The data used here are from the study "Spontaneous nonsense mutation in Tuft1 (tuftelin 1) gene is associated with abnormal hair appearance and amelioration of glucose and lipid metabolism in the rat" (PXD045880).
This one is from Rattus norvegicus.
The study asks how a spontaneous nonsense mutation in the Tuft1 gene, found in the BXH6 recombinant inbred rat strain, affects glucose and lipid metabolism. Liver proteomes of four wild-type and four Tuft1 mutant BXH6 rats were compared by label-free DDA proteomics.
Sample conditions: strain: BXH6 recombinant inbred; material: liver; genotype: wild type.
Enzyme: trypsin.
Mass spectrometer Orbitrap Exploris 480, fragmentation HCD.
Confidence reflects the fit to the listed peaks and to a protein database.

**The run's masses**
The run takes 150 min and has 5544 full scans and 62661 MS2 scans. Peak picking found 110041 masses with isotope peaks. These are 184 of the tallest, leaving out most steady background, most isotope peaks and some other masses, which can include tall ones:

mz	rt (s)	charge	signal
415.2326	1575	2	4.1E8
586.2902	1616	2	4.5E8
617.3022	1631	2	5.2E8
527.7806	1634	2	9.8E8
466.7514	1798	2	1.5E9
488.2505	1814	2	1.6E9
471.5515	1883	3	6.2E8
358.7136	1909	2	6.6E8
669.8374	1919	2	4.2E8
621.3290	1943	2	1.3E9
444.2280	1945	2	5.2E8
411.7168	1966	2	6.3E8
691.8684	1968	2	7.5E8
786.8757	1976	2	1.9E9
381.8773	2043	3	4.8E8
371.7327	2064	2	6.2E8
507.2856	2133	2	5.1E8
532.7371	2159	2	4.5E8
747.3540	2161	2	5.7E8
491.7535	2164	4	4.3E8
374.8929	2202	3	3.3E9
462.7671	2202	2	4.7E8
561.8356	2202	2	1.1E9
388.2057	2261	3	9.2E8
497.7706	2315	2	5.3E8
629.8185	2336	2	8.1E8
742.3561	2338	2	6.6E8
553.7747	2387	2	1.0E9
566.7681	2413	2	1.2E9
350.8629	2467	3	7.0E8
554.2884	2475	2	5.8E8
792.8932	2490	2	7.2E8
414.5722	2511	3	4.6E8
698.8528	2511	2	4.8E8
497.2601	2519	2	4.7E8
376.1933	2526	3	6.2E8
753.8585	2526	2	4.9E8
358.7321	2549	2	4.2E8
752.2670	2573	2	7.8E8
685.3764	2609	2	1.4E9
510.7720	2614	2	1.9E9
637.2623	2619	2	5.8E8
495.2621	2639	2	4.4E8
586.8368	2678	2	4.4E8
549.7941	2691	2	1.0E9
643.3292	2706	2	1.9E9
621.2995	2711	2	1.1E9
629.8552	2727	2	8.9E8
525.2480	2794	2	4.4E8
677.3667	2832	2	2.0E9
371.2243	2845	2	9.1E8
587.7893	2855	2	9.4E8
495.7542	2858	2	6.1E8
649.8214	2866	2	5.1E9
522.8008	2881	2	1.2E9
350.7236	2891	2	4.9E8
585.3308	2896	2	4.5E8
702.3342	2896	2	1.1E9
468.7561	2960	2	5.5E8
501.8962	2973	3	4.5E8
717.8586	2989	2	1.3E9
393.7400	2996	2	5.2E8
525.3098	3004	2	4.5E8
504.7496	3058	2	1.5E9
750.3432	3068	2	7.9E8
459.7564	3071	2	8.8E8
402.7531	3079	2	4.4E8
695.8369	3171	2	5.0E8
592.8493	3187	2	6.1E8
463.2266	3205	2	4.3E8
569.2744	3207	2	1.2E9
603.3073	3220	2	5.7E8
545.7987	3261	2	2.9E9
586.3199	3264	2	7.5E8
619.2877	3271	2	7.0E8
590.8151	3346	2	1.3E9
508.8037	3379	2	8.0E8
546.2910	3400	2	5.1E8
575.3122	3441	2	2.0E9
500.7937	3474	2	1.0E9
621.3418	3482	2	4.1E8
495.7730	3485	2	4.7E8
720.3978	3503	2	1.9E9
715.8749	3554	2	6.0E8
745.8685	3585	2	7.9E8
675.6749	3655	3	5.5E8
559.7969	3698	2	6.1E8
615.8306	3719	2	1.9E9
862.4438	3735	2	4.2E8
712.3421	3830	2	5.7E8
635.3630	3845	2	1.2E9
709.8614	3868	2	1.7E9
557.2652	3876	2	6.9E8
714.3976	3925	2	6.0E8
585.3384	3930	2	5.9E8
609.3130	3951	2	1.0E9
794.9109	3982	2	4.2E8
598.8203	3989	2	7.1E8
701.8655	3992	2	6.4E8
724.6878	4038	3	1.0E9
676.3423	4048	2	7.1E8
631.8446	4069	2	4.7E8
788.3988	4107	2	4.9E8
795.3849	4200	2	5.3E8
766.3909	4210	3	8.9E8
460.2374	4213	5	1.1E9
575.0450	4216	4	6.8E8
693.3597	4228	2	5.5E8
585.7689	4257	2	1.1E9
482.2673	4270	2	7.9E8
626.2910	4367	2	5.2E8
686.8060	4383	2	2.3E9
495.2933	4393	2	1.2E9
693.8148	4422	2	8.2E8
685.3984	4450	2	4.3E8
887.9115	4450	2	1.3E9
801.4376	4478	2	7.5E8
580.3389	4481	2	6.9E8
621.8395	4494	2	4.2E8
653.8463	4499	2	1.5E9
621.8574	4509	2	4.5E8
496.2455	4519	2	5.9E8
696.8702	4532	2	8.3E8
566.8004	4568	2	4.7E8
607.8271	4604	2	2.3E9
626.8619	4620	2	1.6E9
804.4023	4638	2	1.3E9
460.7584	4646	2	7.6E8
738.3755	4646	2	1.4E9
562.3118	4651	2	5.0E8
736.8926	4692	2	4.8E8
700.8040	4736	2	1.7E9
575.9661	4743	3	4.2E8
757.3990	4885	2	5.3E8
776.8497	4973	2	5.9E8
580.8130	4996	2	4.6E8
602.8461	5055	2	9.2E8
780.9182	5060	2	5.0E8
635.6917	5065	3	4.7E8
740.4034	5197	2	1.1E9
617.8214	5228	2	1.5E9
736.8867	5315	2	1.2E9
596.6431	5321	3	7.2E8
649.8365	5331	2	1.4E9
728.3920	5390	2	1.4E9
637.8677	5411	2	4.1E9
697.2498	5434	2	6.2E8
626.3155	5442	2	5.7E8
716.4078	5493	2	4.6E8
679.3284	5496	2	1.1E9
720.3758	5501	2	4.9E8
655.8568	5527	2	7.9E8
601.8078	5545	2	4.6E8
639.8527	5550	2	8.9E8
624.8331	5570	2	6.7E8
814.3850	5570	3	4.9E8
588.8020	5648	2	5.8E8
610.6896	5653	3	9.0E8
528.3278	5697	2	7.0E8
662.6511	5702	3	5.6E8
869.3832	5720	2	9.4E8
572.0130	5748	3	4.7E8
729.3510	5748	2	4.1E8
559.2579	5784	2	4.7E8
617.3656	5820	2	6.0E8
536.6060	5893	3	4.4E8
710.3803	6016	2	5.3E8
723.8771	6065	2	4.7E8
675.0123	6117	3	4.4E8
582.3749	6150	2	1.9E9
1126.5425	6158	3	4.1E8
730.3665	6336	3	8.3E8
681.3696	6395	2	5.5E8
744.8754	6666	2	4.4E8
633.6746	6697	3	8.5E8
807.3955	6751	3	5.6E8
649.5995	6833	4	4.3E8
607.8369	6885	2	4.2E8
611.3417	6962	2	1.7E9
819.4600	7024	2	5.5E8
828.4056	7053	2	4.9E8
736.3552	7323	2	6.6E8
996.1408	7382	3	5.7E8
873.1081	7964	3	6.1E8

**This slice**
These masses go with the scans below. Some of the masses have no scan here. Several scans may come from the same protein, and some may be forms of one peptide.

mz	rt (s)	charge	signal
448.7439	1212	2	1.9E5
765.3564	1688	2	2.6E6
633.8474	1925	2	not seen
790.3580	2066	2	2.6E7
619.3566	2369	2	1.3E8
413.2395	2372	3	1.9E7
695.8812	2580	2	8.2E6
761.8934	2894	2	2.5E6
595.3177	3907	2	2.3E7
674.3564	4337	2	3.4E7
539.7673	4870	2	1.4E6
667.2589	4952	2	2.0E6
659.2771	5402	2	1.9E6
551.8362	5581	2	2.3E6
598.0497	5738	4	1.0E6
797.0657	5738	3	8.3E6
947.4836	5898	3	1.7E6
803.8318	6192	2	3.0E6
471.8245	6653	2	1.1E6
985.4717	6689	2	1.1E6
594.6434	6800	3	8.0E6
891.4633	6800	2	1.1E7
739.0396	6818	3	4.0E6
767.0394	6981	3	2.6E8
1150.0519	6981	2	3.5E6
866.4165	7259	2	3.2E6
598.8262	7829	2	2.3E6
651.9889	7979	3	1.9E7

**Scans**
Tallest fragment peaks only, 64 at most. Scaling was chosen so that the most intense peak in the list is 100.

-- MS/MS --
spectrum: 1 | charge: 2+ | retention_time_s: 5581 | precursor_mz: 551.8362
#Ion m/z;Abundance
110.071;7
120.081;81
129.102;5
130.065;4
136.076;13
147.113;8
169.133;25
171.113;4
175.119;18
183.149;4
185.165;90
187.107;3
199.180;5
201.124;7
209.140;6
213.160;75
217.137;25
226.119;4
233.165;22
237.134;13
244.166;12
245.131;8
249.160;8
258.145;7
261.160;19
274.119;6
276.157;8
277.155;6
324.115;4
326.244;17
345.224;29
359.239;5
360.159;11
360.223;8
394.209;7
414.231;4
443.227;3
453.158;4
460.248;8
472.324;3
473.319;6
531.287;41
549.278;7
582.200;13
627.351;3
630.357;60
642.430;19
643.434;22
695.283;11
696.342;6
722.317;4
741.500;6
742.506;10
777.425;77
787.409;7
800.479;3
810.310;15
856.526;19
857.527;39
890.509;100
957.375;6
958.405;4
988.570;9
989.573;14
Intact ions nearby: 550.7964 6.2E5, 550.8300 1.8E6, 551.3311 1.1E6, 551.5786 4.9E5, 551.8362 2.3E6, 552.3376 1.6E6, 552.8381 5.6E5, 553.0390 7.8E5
Fragment annotation: {"y1": 175.119, "y3": 345.224, "y4": 460.248, "y5": 531.287, "y6": 630.357, "y7": 777.425, "y8": 890.509, "y9": 989.573, "b2": 213.160, "b3": 326.244, "y4-NH3": 443.227, "a2": 185.165, "int. VA": 171.113, "int. LF-CO": 233.165, "int. LF": 261.160, "F immonium": 120.081}
First choice: LVLFVADGLR
Posterior probability: 99%
From: GPI ethanolamine phosphate transferase 1 (Pign, A6JST6)

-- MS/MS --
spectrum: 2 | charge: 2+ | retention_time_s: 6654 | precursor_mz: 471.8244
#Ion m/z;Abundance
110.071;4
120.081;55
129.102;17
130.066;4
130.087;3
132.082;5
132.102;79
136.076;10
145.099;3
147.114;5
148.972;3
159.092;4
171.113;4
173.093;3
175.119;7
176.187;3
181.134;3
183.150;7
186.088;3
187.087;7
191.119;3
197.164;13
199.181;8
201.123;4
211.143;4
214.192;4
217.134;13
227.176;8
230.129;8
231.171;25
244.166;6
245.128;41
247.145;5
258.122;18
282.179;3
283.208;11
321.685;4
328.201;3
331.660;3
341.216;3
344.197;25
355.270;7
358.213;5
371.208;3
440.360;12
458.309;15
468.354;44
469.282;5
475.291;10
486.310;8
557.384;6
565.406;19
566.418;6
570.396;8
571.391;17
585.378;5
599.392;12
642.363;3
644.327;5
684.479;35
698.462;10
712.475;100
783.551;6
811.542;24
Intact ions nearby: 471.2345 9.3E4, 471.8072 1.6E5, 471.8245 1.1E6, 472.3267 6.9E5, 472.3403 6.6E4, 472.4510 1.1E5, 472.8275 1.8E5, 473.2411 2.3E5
Fragment annotation: {"y1": 132.102, "y2": 231.171, "y4": 475.291, "b3": 355.270, "b4": 468.354, "b5": 565.406, "b5²⁺": 283.208, "b6": 712.475, "b7": 811.542, "a2": 214.192, "a4": 440.360, "a6": 684.479, "a7": 783.551, "int. IP-CO": 183.150, "int. IL-CO": 199.181, "int. IP": 211.143, "int. PF-CO": 217.134, "int. IL": 227.176, "int. PF": 245.128, "int. FV": 247.145, "int. PFV": 344.197, "int. IPF": 358.213, "F immonium": 120.081}
First choice: KILIPFVL
Posterior probability: 95%
From: GPI ethanolamine phosphate transferase 1 (Pign, A6JST6)

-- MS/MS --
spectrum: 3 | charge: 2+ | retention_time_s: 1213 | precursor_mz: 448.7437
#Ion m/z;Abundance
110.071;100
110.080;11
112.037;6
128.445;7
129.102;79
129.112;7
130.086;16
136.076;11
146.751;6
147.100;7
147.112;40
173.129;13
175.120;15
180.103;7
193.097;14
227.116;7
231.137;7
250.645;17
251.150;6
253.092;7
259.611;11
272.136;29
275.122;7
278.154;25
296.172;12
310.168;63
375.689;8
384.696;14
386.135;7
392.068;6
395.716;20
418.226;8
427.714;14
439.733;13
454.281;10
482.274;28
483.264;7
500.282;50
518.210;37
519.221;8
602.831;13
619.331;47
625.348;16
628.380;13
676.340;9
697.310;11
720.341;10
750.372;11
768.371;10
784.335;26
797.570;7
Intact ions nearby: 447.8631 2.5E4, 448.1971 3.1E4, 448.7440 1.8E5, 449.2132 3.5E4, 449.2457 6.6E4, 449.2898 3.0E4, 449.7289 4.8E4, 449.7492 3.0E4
Fragment annotation: {"y1": 147.112, "y2": 278.154, "y5": 625.348, "b2": 272.136, "b4": 482.274, "b5": 619.331, "b5²⁺": 310.168, "b6": 750.372, "b6²⁺": 375.689, "y1-H2O": 129.102, "y1-NH3": 130.086, "a1": 129.112, "a4": 454.281, "p-H2O²⁺": 439.733, "int. LH": 251.150, "H immonium": 110.071}
First choice: RDPLHMK
Posterior probability: 80%
Other possibilities: something unlisted [20%]
From: Reticulon 4 interacting protein 1 (Rtn4ip1, A0ABK0L383), if the peptide is right

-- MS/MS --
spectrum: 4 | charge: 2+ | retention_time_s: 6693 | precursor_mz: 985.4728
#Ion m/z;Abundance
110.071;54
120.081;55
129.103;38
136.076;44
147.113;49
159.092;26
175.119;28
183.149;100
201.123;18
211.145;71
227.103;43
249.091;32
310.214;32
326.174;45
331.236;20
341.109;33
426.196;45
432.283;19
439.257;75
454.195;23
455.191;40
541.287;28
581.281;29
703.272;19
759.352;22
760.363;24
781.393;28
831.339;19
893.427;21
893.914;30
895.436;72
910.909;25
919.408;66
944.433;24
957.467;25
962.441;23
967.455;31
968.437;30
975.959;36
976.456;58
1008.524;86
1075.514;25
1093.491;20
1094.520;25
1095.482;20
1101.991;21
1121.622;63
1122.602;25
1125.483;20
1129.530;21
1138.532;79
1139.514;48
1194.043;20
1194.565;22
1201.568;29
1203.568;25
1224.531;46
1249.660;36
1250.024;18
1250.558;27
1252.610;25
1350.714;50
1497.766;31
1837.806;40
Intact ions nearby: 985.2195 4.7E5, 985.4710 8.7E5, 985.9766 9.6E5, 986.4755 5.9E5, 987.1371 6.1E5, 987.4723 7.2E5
Fragment annotation: {"y1": 147.113, "y3": 331.236, "y4": 432.283, "y5": 581.281, "y7": 781.393, "y8": 895.436, "y9": 1008.524, "y10": 1121.622, "y11": 1249.660, "y12": 1350.714, "y13": 1497.766, "b10": 962.441, "b11": 1075.514, "y1-H2O": 129.103, "b6-H2O": 455.191, "b8-H2O": 703.272, "b9-H2O": 831.339, "p-H2O²⁺": 976.456}
First choice: AGGTGEM(+15.99)TQLLNSLC(+45.99)TAIK
Posterior probability: 99%
From: Fructose-1,6-bisphosphatase 1 (Fbp1, P19112)

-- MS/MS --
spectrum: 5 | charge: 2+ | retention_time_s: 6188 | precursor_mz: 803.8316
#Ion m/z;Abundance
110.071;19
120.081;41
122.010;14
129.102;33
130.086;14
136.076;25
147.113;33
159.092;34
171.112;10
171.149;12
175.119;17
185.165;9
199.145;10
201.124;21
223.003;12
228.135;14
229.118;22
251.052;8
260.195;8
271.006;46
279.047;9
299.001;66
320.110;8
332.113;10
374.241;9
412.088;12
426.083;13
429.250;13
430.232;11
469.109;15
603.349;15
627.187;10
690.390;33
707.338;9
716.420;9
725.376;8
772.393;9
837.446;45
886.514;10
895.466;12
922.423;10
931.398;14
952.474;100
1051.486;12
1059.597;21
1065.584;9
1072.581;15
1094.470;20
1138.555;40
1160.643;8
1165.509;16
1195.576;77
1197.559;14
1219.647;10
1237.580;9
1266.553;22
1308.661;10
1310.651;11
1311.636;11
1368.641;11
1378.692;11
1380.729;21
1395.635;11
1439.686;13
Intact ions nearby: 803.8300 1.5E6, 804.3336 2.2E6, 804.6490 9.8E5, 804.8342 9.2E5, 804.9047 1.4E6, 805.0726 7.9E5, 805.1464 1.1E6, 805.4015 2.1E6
Fragment annotation: {"y1": 147.113, "y3": 374.241, "y5": 603.349, "y7": 837.446, "y8": 952.474, "y9": 1138.555, "y10": 1195.576, "y11": 1308.661, "b2": 299.001, "b3": 412.088, "b4": 469.109, "y1-H2O": 129.102, "y1-NH3": 130.086, "a1": 122.010, "a2": 271.006, "int. LG": 171.112, "int. QV": 228.135, "int. C(+45.99)LG": 320.110, "F immonium": 120.081, "W immonium": 159.092}
First choice: C(+45.99)C(+45.99)LGWDFSTQQVK
Posterior probability: 99%
From: Xylulose kinase (Xylb, Q3MIF4)

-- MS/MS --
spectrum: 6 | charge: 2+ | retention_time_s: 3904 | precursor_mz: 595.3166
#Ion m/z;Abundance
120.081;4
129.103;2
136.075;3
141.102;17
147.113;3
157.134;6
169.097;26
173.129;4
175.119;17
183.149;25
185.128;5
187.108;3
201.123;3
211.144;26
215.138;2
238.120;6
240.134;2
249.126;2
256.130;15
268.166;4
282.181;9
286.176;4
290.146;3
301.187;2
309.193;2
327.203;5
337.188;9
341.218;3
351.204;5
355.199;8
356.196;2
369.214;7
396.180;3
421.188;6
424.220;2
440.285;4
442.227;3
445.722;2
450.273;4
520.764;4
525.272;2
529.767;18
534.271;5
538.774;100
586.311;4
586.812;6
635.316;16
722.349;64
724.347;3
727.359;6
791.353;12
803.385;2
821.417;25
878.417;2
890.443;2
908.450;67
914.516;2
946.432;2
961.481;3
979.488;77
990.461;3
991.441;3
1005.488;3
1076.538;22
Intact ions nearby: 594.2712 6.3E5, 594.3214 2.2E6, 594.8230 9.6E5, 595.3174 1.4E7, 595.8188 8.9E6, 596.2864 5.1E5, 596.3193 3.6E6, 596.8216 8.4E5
Fragment annotation: {"y1": 175.119, "y2": 290.146, "y3": 421.188, "y4": 534.271, "y5": 635.316, "y6": 722.349, "y7": 821.417, "y8": 908.450, "y9": 979.488, "y10": 1076.538, "y10²⁺": 538.774, "b2": 211.144, "b3": 282.181, "b4": 369.214, "y8-H2O": 890.443, "y8-H2O²⁺": 445.722, "y9-H2O": 961.481, "y10-H2O²⁺": 529.767, "b4-H2O": 351.204, "b5-H2O": 450.273, "a2": 183.149, "a4": 341.218, "p-H2O²⁺": 586.311, "int. PA-CO": 141.102, "int. PA": 169.097, "int. SV": 187.108, "int. TI": 215.138, "int. PAS-H2O": 238.120, "int. PAS": 256.130, "int. PASV": 355.199, "int. PASVS": 442.227, "p-H2O²⁺+i": 586.812}
First choice: LPASVSTIMDR
Posterior probability: 99%
From: Aminopeptidase N (Anpep, P15684)

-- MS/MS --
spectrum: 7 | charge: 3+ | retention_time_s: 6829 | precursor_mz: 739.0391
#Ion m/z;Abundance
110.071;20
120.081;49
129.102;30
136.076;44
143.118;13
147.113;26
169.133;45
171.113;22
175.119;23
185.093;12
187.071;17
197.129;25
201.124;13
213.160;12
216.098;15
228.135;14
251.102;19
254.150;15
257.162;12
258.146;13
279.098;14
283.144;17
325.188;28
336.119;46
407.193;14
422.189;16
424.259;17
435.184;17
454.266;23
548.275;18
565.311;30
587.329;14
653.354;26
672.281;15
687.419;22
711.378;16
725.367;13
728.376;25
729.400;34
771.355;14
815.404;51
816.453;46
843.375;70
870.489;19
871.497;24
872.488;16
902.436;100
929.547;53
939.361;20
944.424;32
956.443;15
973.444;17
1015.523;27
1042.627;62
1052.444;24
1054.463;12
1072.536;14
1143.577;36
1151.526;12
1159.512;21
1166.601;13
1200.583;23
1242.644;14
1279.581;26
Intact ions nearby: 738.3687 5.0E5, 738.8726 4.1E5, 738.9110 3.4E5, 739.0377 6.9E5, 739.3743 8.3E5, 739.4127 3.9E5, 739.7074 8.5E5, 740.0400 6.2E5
Fragment annotation: {"y1": 175.119, "y4": 565.311, "y5": 728.376, "y6": 815.404, "y7": 902.436, "y8": 1015.523, "y10": 1143.577, "y11": 1242.644, "b2": 171.113, "b3": 258.146, "b5": 454.266, "b10": 973.444, "b11": 1072.536, "b13": 1200.583, "y4-NH3": 548.275, "a2": 143.118, "int. VGA": 228.135, "Y immonium": 136.076}
First choice: LGSPVPSC(+45.99)SVVGAISSYYVQR
Posterior probability: 99%
From: Xylulose kinase (Xylb, Q3MIF4)

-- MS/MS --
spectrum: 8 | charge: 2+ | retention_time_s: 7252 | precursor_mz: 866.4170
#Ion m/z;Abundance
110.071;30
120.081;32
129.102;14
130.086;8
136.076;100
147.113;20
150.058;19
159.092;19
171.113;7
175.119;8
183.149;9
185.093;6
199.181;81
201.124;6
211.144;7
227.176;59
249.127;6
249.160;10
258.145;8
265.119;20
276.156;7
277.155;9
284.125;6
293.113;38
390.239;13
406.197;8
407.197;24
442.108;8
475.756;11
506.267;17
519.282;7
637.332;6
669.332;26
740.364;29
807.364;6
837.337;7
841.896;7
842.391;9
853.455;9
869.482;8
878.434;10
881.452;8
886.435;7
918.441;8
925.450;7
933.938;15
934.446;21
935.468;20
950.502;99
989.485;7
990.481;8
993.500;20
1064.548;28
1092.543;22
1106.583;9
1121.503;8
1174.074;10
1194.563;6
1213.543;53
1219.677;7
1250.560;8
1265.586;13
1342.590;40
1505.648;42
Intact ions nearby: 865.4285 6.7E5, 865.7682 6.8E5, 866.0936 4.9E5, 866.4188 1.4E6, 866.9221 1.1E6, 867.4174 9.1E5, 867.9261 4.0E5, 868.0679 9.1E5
Fragment annotation: {"y1": 147.113, "y2": 276.156, "y3": 407.197, "y4": 506.267, "y5": 669.332, "y6": 740.364, "y7": 853.455, "y8": 950.502, "y8²⁺": 475.756, "y9": 1064.548, "y10": 1213.543, "y11": 1342.590, "y12": 1505.648, "b2": 227.176, "b3": 390.239, "b4": 519.282, "y1-H2O": 129.102, "y1-NH3": 130.086, "y2-H2O": 258.145, "a2": 199.181, "int. PI-CO": 183.149, "int. PI": 211.144, "int. LY-CO": 249.160, "int. YE-CO": 265.119, "int. LY": 277.155, "int. YE": 293.113, "int. LYE": 406.197, "int. YEC(+45.99)": 442.108, "Y immonium": 136.076}
First choice: LLYEC(+45.99)NPIAYVMEK
Posterior probability: 99%
From: Fructose-1,6-bisphosphatase 1 (Fbp1, P19112)

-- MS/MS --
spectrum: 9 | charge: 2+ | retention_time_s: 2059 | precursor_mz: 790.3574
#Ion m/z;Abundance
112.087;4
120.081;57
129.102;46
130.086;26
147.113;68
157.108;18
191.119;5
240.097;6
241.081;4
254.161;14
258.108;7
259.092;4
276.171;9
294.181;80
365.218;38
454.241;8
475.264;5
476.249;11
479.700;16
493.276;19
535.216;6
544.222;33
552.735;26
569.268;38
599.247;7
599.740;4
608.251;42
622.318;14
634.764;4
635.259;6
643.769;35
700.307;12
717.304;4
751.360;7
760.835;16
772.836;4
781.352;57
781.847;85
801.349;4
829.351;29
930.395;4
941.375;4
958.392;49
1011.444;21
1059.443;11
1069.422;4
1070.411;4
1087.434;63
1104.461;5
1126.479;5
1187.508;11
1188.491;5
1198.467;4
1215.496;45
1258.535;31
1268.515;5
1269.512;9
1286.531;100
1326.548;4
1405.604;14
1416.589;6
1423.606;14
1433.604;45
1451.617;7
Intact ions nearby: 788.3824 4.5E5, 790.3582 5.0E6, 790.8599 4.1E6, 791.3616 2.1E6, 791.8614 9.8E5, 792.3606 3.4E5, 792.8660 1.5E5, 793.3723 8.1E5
Fragment annotation: {"y1": 147.113, "y2": 294.181, "y3": 365.218, "y4": 493.276, "y5": 622.318, "y6": 751.360, "y8": 1011.444, "y9": 1126.479, "y11": 1326.548, "y12": 1423.606, "b2": 254.161, "b4": 454.241, "b5": 569.268, "b6": 700.307, "b7": 829.351, "b8": 958.392, "b8²⁺": 479.700, "b9": 1087.434, "b9²⁺": 544.222, "b10": 1215.496, "b10²⁺": 608.251, "b11": 1286.531, "b11²⁺": 643.769, "b12": 1433.604, "b12²⁺": 717.304, "y1-H2O": 129.102, "y1-NH3": 130.086, "y2-H2O": 276.171, "y4-H2O": 475.264, "y4-NH3": 476.249, "y12-H2O": 1405.604, "b8-NH3": 941.375, "b9-H2O": 1069.422, "b9-NH3": 1070.411, "b9-H2O²⁺": 535.216, "b10-NH3": 1198.467, "b10-H2O²⁺": 599.247, "b10-NH3²⁺": 599.740, "b11-H2O": 1268.515, "b11-NH3": 1269.512, "b11-H2O²⁺": 634.764, "b11-NH3²⁺": 635.259, "a8": 930.395, "a9": 1059.443, "a11": 1258.535, "p-H2O²⁺": 781.352, "p-NH3²⁺": 781.847, "int. EQ-H2O": 240.097, "int. EE-H2O": 241.081, "int. EQ": 258.108, "int. EE": 259.092, "R-NH3 immonium": 112.087, "F immonium": 120.081}
First choice: RPAEDMEEEQAFK
Posterior probability: 99%
From: Heterogeneous nuclear ribonucleoprotein K (Hnrnpk, P61980)

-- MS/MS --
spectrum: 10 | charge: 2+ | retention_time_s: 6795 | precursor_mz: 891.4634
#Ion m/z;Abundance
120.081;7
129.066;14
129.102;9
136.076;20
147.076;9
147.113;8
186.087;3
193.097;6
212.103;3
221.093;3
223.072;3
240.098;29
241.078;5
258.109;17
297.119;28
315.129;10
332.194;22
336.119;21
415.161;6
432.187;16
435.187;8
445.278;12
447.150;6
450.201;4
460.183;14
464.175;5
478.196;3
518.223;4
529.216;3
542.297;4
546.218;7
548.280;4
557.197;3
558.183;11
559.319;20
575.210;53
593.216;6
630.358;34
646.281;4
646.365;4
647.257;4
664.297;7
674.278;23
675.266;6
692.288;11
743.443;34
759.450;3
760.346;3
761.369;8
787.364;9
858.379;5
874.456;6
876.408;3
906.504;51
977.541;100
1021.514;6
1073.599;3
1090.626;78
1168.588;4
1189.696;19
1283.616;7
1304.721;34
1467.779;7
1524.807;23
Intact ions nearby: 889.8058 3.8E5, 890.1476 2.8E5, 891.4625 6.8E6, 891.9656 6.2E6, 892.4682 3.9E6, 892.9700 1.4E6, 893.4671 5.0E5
Fragment annotation: {"y1": 147.113, "y3": 332.194, "y4": 445.278, "y5": 559.319, "y6": 630.358, "y7": 743.443, "y8": 906.504, "y9": 977.541, "y10": 1090.626, "y11": 1189.696, "y12": 1304.721, "y13": 1467.779, "y14": 1524.807, "b2": 258.109, "b3": 315.129, "b4": 478.196, "b5": 593.216, "b6": 692.288, "b8": 876.408, "y1-H2O": 129.102, "y5-NH3": 542.297, "y10-NH3": 1073.599, "b2-H2O": 240.098, "b3-H2O": 297.119, "b4-H2O": 460.183, "b5-H2O": 575.210, "b6-H2O": 674.278, "b6-NH3": 675.266, "b7-H2O": 787.364, "a4": 450.201, "a6": 664.297, "int. QG": 186.087, "int. GY-CO": 193.097, "int. GY": 221.093, "int. GYD": 336.119, "int. GYDV": 435.187, "int. QGYD": 464.175, "Y immonium": 136.076}
First choice: EQGYDVIAYLANIGQK
Posterior probability: 99%
From: Argininosuccinate synthase (Ass1, P09034)

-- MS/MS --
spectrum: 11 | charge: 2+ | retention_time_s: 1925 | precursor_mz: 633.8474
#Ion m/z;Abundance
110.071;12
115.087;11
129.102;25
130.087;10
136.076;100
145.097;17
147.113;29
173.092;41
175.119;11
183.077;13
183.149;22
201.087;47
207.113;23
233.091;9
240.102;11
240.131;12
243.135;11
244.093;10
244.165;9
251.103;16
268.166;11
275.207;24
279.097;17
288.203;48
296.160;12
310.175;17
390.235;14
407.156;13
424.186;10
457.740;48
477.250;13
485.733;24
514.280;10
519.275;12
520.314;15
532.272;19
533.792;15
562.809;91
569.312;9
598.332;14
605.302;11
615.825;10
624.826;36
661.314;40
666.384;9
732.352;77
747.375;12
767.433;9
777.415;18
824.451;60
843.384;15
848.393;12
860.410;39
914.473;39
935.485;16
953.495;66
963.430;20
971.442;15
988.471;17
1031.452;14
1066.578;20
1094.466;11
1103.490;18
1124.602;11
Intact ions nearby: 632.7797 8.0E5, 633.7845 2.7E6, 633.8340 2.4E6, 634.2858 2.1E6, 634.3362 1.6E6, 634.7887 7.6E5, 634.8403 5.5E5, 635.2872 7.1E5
Fragment annotation: {"y1": 147.113, "y2": 310.175, "y4": 520.314, "y6": 777.415, "y7": 914.473, "y7²⁺": 457.740, "y8²⁺": 514.280, "y9": 1124.602, "y9²⁺": 562.809, "y10²⁺": 598.332, "b3": 240.131, "b7": 747.375, "y1-H2O": 129.102, "y1-NH3": 130.087, "a2": 115.087, "int. PIHEQ": 605.302, "H immonium": 110.071, "Y immonium": 136.076}
First choice: AAPIHEQPLYK
Posterior probability: 99%
From: Large ribosomal subunit protein mL37 (Mrpl37, Q6AXT0)
Probably mixed in: YDQQAEEDLR [z=2] - y1 175.119, b2 279.097, y2 288.203, b3 407.156, y4 532.272, y5 661.314, y6 732.352, y7 860.410, y8 988.471, y9 1103.490

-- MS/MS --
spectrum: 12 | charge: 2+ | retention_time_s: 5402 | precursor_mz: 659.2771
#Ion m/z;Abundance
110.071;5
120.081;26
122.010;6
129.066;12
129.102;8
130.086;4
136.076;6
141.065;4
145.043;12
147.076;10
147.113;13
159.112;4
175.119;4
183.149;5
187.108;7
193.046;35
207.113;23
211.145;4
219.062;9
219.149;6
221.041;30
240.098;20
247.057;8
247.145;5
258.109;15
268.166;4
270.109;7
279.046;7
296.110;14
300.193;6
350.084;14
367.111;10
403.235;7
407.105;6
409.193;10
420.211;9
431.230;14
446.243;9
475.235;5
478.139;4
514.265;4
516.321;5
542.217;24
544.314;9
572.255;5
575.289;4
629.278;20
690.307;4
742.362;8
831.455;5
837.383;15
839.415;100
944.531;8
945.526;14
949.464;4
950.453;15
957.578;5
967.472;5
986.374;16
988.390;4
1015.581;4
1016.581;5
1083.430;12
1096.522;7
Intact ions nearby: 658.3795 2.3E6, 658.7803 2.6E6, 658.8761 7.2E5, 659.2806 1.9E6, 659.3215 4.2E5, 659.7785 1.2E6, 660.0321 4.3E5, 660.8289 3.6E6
Fragment annotation: {"y1": 147.113, "y4": 446.243, "y5": 575.289, "y6": 690.307, "y7": 837.383, "y8": 986.374, "y9": 1083.430, "y9²⁺": 542.217, "y1-H2O": 129.102, "y1-NH3": 130.086, "a2": 207.113, "F immonium": 120.081}
First choice: SFPC(+45.99)FDEPAMK
Posterior probability: 90%
From: Aminopeptidase N (Anpep, P15684)
Probably mixed in: AC(+45.99)EQPLGYIC(+45.99)K [z=2] - b2 221.041, y2 296.110, b3 350.084, y3 409.193, b4 478.139, y4 572.255, y5 629.278, y6 742.362, y7 839.415, y8 967.472, y9 1096.522

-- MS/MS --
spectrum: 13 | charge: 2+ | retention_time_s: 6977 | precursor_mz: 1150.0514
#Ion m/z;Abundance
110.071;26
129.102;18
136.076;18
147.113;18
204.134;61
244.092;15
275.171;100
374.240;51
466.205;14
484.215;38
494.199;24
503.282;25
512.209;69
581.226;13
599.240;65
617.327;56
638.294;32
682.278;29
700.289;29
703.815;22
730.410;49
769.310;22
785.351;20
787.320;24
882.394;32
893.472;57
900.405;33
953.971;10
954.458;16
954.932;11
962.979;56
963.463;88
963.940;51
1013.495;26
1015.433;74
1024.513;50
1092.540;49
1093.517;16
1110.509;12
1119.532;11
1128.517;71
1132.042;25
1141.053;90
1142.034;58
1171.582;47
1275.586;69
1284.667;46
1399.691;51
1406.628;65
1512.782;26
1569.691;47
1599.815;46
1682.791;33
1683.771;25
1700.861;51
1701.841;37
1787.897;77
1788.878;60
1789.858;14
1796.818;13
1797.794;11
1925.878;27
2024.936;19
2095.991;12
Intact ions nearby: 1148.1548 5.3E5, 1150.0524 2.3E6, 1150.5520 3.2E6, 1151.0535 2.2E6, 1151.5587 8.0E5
Fragment annotation: {"y1": 147.113, "y2": 204.134, "y3": 275.171, "y4": 374.240, "y5": 503.282, "y6": 617.327, "y7": 730.410, "y8": 893.472, "y9": 1024.513, "y10": 1171.582, "y11": 1284.667, "y12": 1399.691, "y13": 1512.782, "y14": 1599.815, "y15": 1700.861, "y16": 1787.897, "y17²⁺": 962.979, "y18²⁺": 1013.495, "y20²⁺": 1092.540, "b5": 512.209, "b6": 599.240, "b7": 700.289, "b8": 787.320, "b9": 900.405, "b10": 1015.433, "b11": 1128.517, "b12": 1275.586, "b12²⁺": 638.294, "b13": 1406.628, "b13²⁺": 703.815, "b14": 1569.691, "b14²⁺": 785.351, "b15": 1682.791, "b16": 1796.818, "b17": 1925.878, "b18": 2024.936, "y1-H2O": 129.102, "y17-H2O²⁺": 953.971, "y17-NH3²⁺": 954.458, "b5-H2O": 494.199, "b6-H2O": 581.226, "b7-H2O": 682.278, "b8-H2O": 769.310, "b9-H2O": 882.394, "b11-H2O": 1110.509, "a5": 484.215, "p-H2O²⁺": 1141.053, "int. NE": 244.092, "H immonium": 110.071, "Y immonium": 136.076}
First choice: DGTTHSTSLDLFMYLNEVAGK
Posterior probability: 99%
From: Argininosuccinate synthase (Ass1, P09034)

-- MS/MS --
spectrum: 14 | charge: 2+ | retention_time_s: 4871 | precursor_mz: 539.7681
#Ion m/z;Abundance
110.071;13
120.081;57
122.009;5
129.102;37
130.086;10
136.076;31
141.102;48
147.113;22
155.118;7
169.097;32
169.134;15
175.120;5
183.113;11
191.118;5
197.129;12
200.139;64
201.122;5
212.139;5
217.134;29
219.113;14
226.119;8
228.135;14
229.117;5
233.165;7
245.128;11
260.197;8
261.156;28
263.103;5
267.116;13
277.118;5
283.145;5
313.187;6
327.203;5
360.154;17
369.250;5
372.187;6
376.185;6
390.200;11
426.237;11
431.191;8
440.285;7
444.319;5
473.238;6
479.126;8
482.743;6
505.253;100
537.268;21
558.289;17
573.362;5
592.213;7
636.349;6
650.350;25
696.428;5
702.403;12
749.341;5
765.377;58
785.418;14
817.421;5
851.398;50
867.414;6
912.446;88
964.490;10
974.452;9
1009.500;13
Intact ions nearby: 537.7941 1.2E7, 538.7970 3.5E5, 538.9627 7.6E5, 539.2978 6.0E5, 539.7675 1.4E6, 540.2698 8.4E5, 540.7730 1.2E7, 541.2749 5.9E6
Fragment annotation: {"y1": 147.113, "y2": 260.197, "y4": 444.319, "y5": 573.362, "y6": 702.403, "y7": 851.398, "y8": 964.490, "y8²⁺": 482.743, "b2": 228.135, "y1-H2O": 129.102, "y1-NH3": 130.086, "a2": 200.139}
First choice: NLC(+45.99)EEALLK
Posterior probability: 99%
From: Armadillo repeat-containing protein 1 (Armc1, A0A9K3Y717)

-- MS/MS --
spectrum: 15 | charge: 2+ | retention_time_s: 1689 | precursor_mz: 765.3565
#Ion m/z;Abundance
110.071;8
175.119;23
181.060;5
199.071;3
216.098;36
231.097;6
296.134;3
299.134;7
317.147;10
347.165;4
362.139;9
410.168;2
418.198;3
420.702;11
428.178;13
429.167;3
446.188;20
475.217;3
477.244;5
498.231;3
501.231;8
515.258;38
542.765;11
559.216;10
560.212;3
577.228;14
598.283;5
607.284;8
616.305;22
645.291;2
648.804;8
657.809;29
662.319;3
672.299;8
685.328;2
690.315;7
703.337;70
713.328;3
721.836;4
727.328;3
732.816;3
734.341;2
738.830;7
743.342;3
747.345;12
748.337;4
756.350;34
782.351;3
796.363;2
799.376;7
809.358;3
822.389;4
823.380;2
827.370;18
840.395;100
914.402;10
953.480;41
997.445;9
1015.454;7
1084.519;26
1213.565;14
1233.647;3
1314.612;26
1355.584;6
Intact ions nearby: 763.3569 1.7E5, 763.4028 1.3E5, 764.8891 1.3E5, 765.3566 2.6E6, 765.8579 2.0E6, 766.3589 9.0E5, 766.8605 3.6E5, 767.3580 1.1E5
Fragment annotation: {"y1": 175.119, "y3": 347.165, "y5": 515.258, "y6": 616.305, "y7": 703.337, "y8": 840.395, "y8²⁺": 420.702, "y9": 953.480, "y9²⁺": 477.244, "y10": 1084.519, "y10²⁺": 542.765, "y11": 1213.565, "y11²⁺": 607.284, "y12": 1314.612, "y12²⁺": 657.809, "y13²⁺": 721.836, "b2": 216.098, "b3": 317.147, "b4": 446.188, "b5": 577.228, "b6": 690.315, "b7": 827.370, "b8": 914.402, "b9": 1015.454, "b13": 1355.584, "y5-NH3": 498.231, "y7-H2O": 685.328, "y8-H2O": 822.389, "y12-H2O²⁺": 648.804, "y13-NH3²⁺": 713.328, "b2-NH3": 199.071, "b3-H2O": 299.134, "b4-H2O": 428.178, "b5-H2O": 559.216, "b6-H2O": 672.299, "b7-H2O": 809.358, "b9-H2O": 997.445, "a6": 662.319, "a7": 799.376, "p-H2O²⁺": 756.350, "int. TE": 231.097, "int. TEM": 362.139, "H immonium": 110.071}
First choice: SQTEMLHSTPAGDR
Posterior probability: 99%
From: Transmembrane protein 41B (Tmem41b, Q5FVN2)

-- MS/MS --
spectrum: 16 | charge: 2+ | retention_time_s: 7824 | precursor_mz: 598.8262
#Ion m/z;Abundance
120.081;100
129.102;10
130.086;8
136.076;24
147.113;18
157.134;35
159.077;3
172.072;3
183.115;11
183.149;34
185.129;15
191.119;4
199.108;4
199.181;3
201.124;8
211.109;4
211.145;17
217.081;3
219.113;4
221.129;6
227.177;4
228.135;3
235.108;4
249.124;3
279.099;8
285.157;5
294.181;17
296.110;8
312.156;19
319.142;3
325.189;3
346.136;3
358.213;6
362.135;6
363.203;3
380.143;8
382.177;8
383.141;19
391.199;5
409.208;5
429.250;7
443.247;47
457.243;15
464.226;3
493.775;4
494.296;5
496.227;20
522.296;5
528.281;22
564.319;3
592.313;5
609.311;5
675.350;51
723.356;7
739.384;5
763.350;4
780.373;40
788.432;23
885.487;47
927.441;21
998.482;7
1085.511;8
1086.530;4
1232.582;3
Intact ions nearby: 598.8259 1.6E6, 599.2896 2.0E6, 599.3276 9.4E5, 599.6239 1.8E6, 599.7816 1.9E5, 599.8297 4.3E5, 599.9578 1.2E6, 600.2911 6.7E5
Fragment annotation: {"y1": 147.113, "y2": 294.181, "y3": 457.243, "y4": 528.281, "y5": 675.350, "y6": 788.432, "y7": 885.487, "y7²⁺": 443.247, "y8²⁺": 493.775, "b2": 211.109, "b3": 312.156, "b4": 409.208, "b5": 522.296, "y1-H2O": 129.102, "y1-NH3": 130.086, "b4-H2O": 391.199, "a2": 183.115, "a5": 494.296, "int. PL-CO": 183.149, "int. FA-CO": 191.119, "int. TP": 199.108, "int. VT": 201.124, "int. PL": 211.145, "int. FA": 219.113, "int. AY": 235.108, "int. PLF": 358.213, "int. FAY": 382.177, "int. PLFA": 429.250, "int. PLFAY": 592.313, "int. PLFAYF": 739.384, "F immonium": 120.081, "Y immonium": 136.076}
First choice: (-17.03)-QVTPLFAYFK
Posterior probability: 99%
From: Aminopeptidase N (Anpep, P15684)
Probably mixed in: ALYDTFSAFGNILSC(+45.99)K [z=3] - b2 185.129, y2 296.110, y3 383.141, y4 496.227, y5 609.311, y6 723.356, y7 780.373, y8 927.441, y9 998.482, y10 1085.511, y11 1232.582

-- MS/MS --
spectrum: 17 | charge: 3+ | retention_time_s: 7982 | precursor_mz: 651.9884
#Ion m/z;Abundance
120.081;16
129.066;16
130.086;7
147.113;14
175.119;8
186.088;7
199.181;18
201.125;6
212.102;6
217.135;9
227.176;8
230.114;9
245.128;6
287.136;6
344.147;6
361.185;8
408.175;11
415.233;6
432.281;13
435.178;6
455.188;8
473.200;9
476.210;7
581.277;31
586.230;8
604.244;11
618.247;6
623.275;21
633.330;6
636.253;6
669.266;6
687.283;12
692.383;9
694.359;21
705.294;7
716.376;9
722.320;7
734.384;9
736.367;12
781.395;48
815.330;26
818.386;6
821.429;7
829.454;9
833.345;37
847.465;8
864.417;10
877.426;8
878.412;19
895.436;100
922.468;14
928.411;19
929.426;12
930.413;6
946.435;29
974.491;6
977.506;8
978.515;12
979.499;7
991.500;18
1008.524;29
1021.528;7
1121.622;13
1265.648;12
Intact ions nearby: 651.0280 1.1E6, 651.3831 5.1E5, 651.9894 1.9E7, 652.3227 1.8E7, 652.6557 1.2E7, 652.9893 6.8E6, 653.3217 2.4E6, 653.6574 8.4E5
Compared with scan 4, the neutral mass is about 15.99 Da lighter. Recurring here: scan 4's y1, y4, y5, y7, y8, y9 and y10. Moved by the same mass: that scan's b10 to 946.435.
Fragment annotation: {"y1": 147.113, "y4": 432.281, "y5": 581.277, "y6": 694.359, "y7": 781.395, "y8": 895.436, "y9": 1008.524, "y10": 1121.622, "b2": 129.066, "b3": 186.088, "b4": 287.136, "b6": 473.200, "b7": 604.244, "b8": 705.294, "b9": 833.345, "b10": 946.435, "y1-NH3": 130.086, "y8-H2O": 877.426, "y8-NH3": 878.412, "y9-NH3": 991.500, "b6-H2O": 455.188, "b7-H2O": 586.230, "b8-H2O": 687.283, "b9-H2O": 815.330, "b10-H2O": 928.411, "int. LL-CO": 199.181, "int. SL": 201.125, "int. TQ-H2O": 212.102, "int. LL": 227.176, "int. TQ": 230.114}
First choice: AGGTGEMTQLLNSLC(+45.99)TAIK
Posterior probability: 99%
From: Fructose-1,6-bisphosphatase 1 (Fbp1, P19112)

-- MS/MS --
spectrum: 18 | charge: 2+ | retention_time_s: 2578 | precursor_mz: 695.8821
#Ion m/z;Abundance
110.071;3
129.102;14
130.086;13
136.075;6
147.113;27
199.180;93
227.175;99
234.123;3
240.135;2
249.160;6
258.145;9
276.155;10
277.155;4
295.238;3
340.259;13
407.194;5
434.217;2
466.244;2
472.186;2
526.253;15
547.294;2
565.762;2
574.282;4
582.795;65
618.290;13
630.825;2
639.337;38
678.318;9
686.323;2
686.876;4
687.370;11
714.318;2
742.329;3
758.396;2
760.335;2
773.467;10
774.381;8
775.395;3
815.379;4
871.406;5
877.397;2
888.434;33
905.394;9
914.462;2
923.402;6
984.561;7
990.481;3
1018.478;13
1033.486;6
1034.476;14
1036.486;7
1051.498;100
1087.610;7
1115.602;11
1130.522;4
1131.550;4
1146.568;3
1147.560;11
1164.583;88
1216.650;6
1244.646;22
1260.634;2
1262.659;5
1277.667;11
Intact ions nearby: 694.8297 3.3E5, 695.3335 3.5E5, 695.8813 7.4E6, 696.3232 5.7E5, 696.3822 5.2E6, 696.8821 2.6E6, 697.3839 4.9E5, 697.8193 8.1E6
Fragment annotation: {"y1": 147.113, "y2": 276.155, "y3": 407.194, "y5": 618.290, "y7": 888.434, "y8": 1051.498, "y8²⁺": 526.253, "y9": 1164.583, "y9²⁺": 582.795, "y10": 1277.667, "y10²⁺": 639.337, "b2": 227.175, "b3": 340.259, "b6": 773.467, "b8": 984.561, "b9": 1115.602, "b10": 1244.646, "y1-H2O": 129.102, "y1-NH3": 130.086, "y2-H2O": 258.145, "y7-NH3": 871.406, "y8-H2O": 1033.486, "y8-NH3": 1034.476, "y9-H2O": 1146.568, "y9-NH3": 1147.560, "y9-NH3²⁺": 574.282, "y10-NH3": 1260.634, "y10-NH3²⁺": 630.825, "a2": 199.180, "a9": 1087.610, "a10": 1216.650, "p-H2O²⁺": 686.876, "p-NH3²⁺": 687.370, "int. IY-CO": 249.160, "int. IY": 277.155, "int. YNR": 434.217, "int. PNME": 472.186, "int. IYNR": 547.294, "Y immonium": 136.075}
First choice: LLIYNRPNMEK
Posterior probability: 99%
From: Acyl-CoA synthetase short-chain family member 3, mitochondrial (Acss3, A0A0G2K047)

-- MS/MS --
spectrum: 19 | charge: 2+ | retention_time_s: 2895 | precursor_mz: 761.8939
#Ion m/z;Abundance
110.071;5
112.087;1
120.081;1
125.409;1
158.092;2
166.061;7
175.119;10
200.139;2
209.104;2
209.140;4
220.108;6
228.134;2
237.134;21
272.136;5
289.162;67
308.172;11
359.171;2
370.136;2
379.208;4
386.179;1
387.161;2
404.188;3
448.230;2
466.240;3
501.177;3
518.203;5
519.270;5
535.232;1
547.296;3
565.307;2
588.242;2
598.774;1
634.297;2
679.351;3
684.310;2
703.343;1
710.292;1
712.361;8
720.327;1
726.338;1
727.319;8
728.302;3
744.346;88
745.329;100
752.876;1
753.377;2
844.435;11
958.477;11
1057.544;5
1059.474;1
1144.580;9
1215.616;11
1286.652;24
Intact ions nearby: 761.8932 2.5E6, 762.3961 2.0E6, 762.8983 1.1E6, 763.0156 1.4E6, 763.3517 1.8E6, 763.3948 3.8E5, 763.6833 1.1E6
Fragment annotation: {"y1": 175.119, "y4": 519.270, "y5": 634.297, "y7": 844.435, "y8": 958.477, "y9": 1057.544, "y10": 1144.580, "y11": 1215.616, "y12": 1286.652, "y13²⁺": 712.361, "b2": 237.134, "b3": 308.172, "b4": 379.208, "b5": 466.240, "b6": 565.307, "b7": 679.351, "y1-NH3": 158.092, "b5-H2O": 448.230, "b6-H2O": 547.296, "a2": 209.140, "p-NH3²⁺": 753.377, "H immonium": 110.071, "R-NH3 immonium": 112.087}
First choice: VHAASVNPIDVNMR
Posterior probability: 99%
From: Reticulon 4 interacting protein 1 (Rtn4ip1, A0ABK0L383)

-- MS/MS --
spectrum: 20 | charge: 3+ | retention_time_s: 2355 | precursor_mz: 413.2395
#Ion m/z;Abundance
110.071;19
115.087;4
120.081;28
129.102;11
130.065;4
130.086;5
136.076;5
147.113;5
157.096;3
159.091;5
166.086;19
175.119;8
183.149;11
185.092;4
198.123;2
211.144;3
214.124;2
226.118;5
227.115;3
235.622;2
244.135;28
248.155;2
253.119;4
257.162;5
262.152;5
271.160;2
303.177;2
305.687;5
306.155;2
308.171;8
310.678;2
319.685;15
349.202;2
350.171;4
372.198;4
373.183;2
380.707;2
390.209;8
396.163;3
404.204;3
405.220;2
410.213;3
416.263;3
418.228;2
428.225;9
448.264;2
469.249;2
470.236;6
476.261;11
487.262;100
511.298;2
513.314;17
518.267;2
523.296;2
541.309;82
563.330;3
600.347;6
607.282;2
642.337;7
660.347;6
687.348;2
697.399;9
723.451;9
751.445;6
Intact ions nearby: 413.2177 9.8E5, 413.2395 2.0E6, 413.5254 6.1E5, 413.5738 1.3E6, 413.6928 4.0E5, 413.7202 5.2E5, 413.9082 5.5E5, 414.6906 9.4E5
Fragment annotation: {"y1": 175.119, "y2": 262.152, "y3": 390.209, "y4": 487.262, "y4²⁺": 244.135, "y5": 600.347, "y6": 697.399, "y6²⁺": 349.202, "b4": 428.225, "b5": 541.309, "b5²⁺": 271.160, "b6²⁺": 319.685, "b7": 751.445, "y3-H2O": 372.198, "y3-NH3": 373.183, "y4-H2O": 469.249, "y4-NH3": 470.236, "y4-NH3²⁺": 235.622, "b2-NH3": 227.115, "b4-H2O": 410.213, "b5-H2O": 523.296, "b6-H2O²⁺": 310.678, "a5": 513.314, "a7": 723.451, "int. PS-CO": 157.096, "int. LP-CO": 183.149, "int. PS": 185.092, "int. PQ-CO": 198.123, "int. LP": 211.144, "int. PQ": 226.118}
First choice: SRPSLPLPQSR
Posterior probability: 99%
From: Fructose-1,6-bisphosphatase 1 (Fbp1, P19112)

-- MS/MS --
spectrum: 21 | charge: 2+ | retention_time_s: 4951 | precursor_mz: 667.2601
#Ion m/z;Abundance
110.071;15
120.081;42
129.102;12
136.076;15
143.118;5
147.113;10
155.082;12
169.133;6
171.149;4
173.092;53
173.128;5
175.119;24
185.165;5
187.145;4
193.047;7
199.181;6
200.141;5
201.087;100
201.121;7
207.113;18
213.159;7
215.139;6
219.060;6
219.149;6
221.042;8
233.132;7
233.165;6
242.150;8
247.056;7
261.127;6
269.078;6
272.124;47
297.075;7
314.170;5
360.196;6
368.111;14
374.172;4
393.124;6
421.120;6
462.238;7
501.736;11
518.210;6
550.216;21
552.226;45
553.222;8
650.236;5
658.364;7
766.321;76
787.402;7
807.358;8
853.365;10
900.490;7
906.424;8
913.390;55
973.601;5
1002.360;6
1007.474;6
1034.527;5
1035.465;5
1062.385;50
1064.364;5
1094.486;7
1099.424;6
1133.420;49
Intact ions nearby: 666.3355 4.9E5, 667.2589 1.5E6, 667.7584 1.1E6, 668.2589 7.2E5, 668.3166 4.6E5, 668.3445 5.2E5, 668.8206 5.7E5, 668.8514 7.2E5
Fragment annotation: {"y1": 147.113, "y4": 462.238, "y9": 1099.424, "y9²⁺": 550.216, "y1-H2O": 129.102, "a2": 207.113, "F immonium": 120.081}
First choice: SFPC(+45.99)FDEPAM(+15.99)K
Posterior probability: 90%
From: Aminopeptidase N (Anpep, P15684)

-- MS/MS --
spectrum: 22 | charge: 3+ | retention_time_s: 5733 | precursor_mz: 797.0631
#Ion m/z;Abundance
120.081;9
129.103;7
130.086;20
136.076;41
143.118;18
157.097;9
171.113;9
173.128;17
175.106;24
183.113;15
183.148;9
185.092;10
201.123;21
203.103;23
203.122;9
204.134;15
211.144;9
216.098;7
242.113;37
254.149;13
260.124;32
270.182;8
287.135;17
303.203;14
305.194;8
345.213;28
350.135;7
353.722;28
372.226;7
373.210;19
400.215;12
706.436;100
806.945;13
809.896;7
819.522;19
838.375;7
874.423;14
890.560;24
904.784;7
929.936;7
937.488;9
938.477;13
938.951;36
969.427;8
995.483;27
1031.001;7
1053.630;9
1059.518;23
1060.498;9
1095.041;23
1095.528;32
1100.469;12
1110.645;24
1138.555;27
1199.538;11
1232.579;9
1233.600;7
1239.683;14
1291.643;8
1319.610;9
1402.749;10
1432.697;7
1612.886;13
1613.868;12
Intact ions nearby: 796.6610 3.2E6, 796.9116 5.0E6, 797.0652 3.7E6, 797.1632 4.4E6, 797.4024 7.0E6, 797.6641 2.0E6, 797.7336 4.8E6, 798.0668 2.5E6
Fragment annotation: {"y2": 204.134, "y3": 303.203, "y8": 838.375, "y11": 1095.528, "y12": 1232.579, "y13": 1319.610, "y14": 1432.697, "y16²⁺": 809.896, "y17²⁺": 874.423, "y18²⁺": 938.951, "y19²⁺": 995.483, "y20²⁺": 1031.001, "y21²⁺": 1059.518, "y22²⁺": 1095.041, "y23²⁺": 1138.555, "b2": 201.123, "b5": 400.215, "y1-H2O": 129.103, "y1-NH3": 130.086, "y18-H2O²⁺": 929.936, "b2-H2O": 183.113, "b3-H2O": 254.149, "a2": 173.128, "a5": 372.226, "int. SAG": 216.098, "int. AVV": 270.182, "int. SAGA": 287.135}
First choice: ISAGAIEESVLSHGTVTDC(+45.99)AVVGK
Posterior probability: 99%
From: Acyl-CoA synthetase short-chain family member 3, mitochondrial (Acss3, A0A0G2K047)

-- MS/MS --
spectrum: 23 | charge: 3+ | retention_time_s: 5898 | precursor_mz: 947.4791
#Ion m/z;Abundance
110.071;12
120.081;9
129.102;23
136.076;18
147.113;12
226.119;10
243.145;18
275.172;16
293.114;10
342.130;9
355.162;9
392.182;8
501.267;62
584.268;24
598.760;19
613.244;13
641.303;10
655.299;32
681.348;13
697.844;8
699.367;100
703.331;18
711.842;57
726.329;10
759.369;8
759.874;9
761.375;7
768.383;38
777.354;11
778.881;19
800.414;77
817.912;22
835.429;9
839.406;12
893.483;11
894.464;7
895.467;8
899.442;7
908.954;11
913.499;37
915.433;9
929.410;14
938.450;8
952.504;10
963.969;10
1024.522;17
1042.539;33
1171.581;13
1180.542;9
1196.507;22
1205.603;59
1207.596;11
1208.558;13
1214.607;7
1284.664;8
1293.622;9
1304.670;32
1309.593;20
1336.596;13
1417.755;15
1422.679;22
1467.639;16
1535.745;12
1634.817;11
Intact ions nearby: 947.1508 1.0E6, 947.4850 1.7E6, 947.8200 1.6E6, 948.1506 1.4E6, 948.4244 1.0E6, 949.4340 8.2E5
Fragment annotation: {"y1": 147.113, "y2": 275.172, "y4": 501.267, "y6": 699.367, "y7": 800.414, "y8": 913.499, "y9": 1042.539, "y10": 1205.603, "y11": 1304.670, "y12": 1417.755, "b2": 243.145, "b5": 584.268, "b11": 1196.507, "b11²⁺": 598.760, "b12": 1309.593, "b12²⁺": 655.299, "b13": 1422.679, "b13²⁺": 711.842, "b14": 1535.745, "b14²⁺": 768.383, "b15": 1634.817, "b15²⁺": 817.912, "b16²⁺": 899.442, "b17²⁺": 963.969, "y1-H2O": 129.102, "y6-H2O": 681.348, "y9-H2O": 1024.522, "b2-NH3": 226.119, "b13-NH3²⁺": 703.331, "b14-H2O²⁺": 759.369, "b14-NH3²⁺": 759.874, "int. YE": 293.114, "int. PED": 342.130, "int. PEQ": 355.162, "int. VYE": 392.182, "int. PPSDTD": 613.244, "Y immonium": 136.076}
First choice: NKPEDPPSDTDILIVYELTPTPEQK selected as M+1
Posterior probability: 90%

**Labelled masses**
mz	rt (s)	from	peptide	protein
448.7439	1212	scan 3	RDPLHMK (uncertain)	Rtn4ip1, if the peptide is right
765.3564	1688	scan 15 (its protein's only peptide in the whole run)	SQTEMLHSTPAGDR	Tmem41b (rests on one peptide)
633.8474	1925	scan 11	AAPIHEQPLYK	Mrpl37
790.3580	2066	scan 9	RPAEDMEEEQAFK	Hnrnpk
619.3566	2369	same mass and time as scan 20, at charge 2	SRPSLPLPQSR	Fbp1
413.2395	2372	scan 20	SRPSLPLPQSR	Fbp1
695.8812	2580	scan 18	LLIYNRPNMEK	Acss3
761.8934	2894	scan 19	VHAASVNPIDVNMR	Rtn4ip1
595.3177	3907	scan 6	LPASVSTIMDR	Anpep
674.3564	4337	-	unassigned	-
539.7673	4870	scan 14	NLC(+45.99)EEALLK	Armc1
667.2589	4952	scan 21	SFPC(+45.99)FDEPAM(+15.99)K	Anpep
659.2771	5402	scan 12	SFPC(+45.99)FDEPAMK	Anpep
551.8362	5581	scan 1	LVLFVADGLR	Pign
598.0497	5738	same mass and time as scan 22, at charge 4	ISAGAIEESVLSHGTVTDC(+45.99)AVVGK	Acss3
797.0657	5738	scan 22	ISAGAIEESVLSHGTVTDC(+45.99)AVVGK	Acss3
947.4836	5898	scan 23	NKPEDPPSDTDILIVYELTPTPEQK selected as M+1	-
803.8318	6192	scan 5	C(+45.99)C(+45.99)LGWDFSTQQVK	Xylb
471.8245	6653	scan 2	KILIPFVL	Pign
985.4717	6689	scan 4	AGGTGEM(+15.99)TQLLNSLC(+45.99)TAIK	Fbp1
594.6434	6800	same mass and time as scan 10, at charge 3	EQGYDVIAYLANIGQK	Ass1
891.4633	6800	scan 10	EQGYDVIAYLANIGQK	Ass1
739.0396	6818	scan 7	LGSPVPSC(+45.99)SVVGAISSYYVQR	Xylb
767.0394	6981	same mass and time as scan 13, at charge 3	DGTTHSTSLDLFMYLNEVAGK	Ass1
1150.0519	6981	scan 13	DGTTHSTSLDLFMYLNEVAGK	Ass1
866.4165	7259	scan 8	LLYEC(+45.99)NPIAYVMEK	Fbp1
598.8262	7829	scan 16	(-17.03)-QVTPLFAYFK	Anpep
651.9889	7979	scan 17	AGGTGEMTQLLNSLC(+45.99)TAIK	Fbp1

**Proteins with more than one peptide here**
- Scans 1 and 2: 2 peptides of GPI ethanolamine phosphate transferase 1 (Pign, A6JST6). These scans cover residues 46-55 and 834-841 of its 931 residues.
- Scans 4, 8, 17 and 20: 3 peptides of Fructose-1,6-bisphosphatase 1 (Fbp1, P19112). These scans cover residues 25-43, 278-291 and 339-349 of its 363 residues.
- Scans 5 and 7: 2 peptides of Xylulose kinase (Xylb, Q3MIF4). These scans cover residues 9-21 and 245-265 of its 536 residues.
- Scans 6, 12, 16 and 21: 3 peptides of Aminopeptidase N (Anpep, P15684). These scans cover residues 220-230, 532-542 and 724-733 of its 965 residues.
- Scans 10 and 13: 2 peptides of Argininosuccinate synthase (Ass1, P09034). These scans cover residues 26-41 and 240-260 of its 412 residues.
- Scans 18 and 22: 2 peptides of Acyl-CoA synthetase short-chain family member 3, mitochondrial (Acss3, A0A0G2K047). These scans cover residues 248-258 and 562-585 of its 683 residues.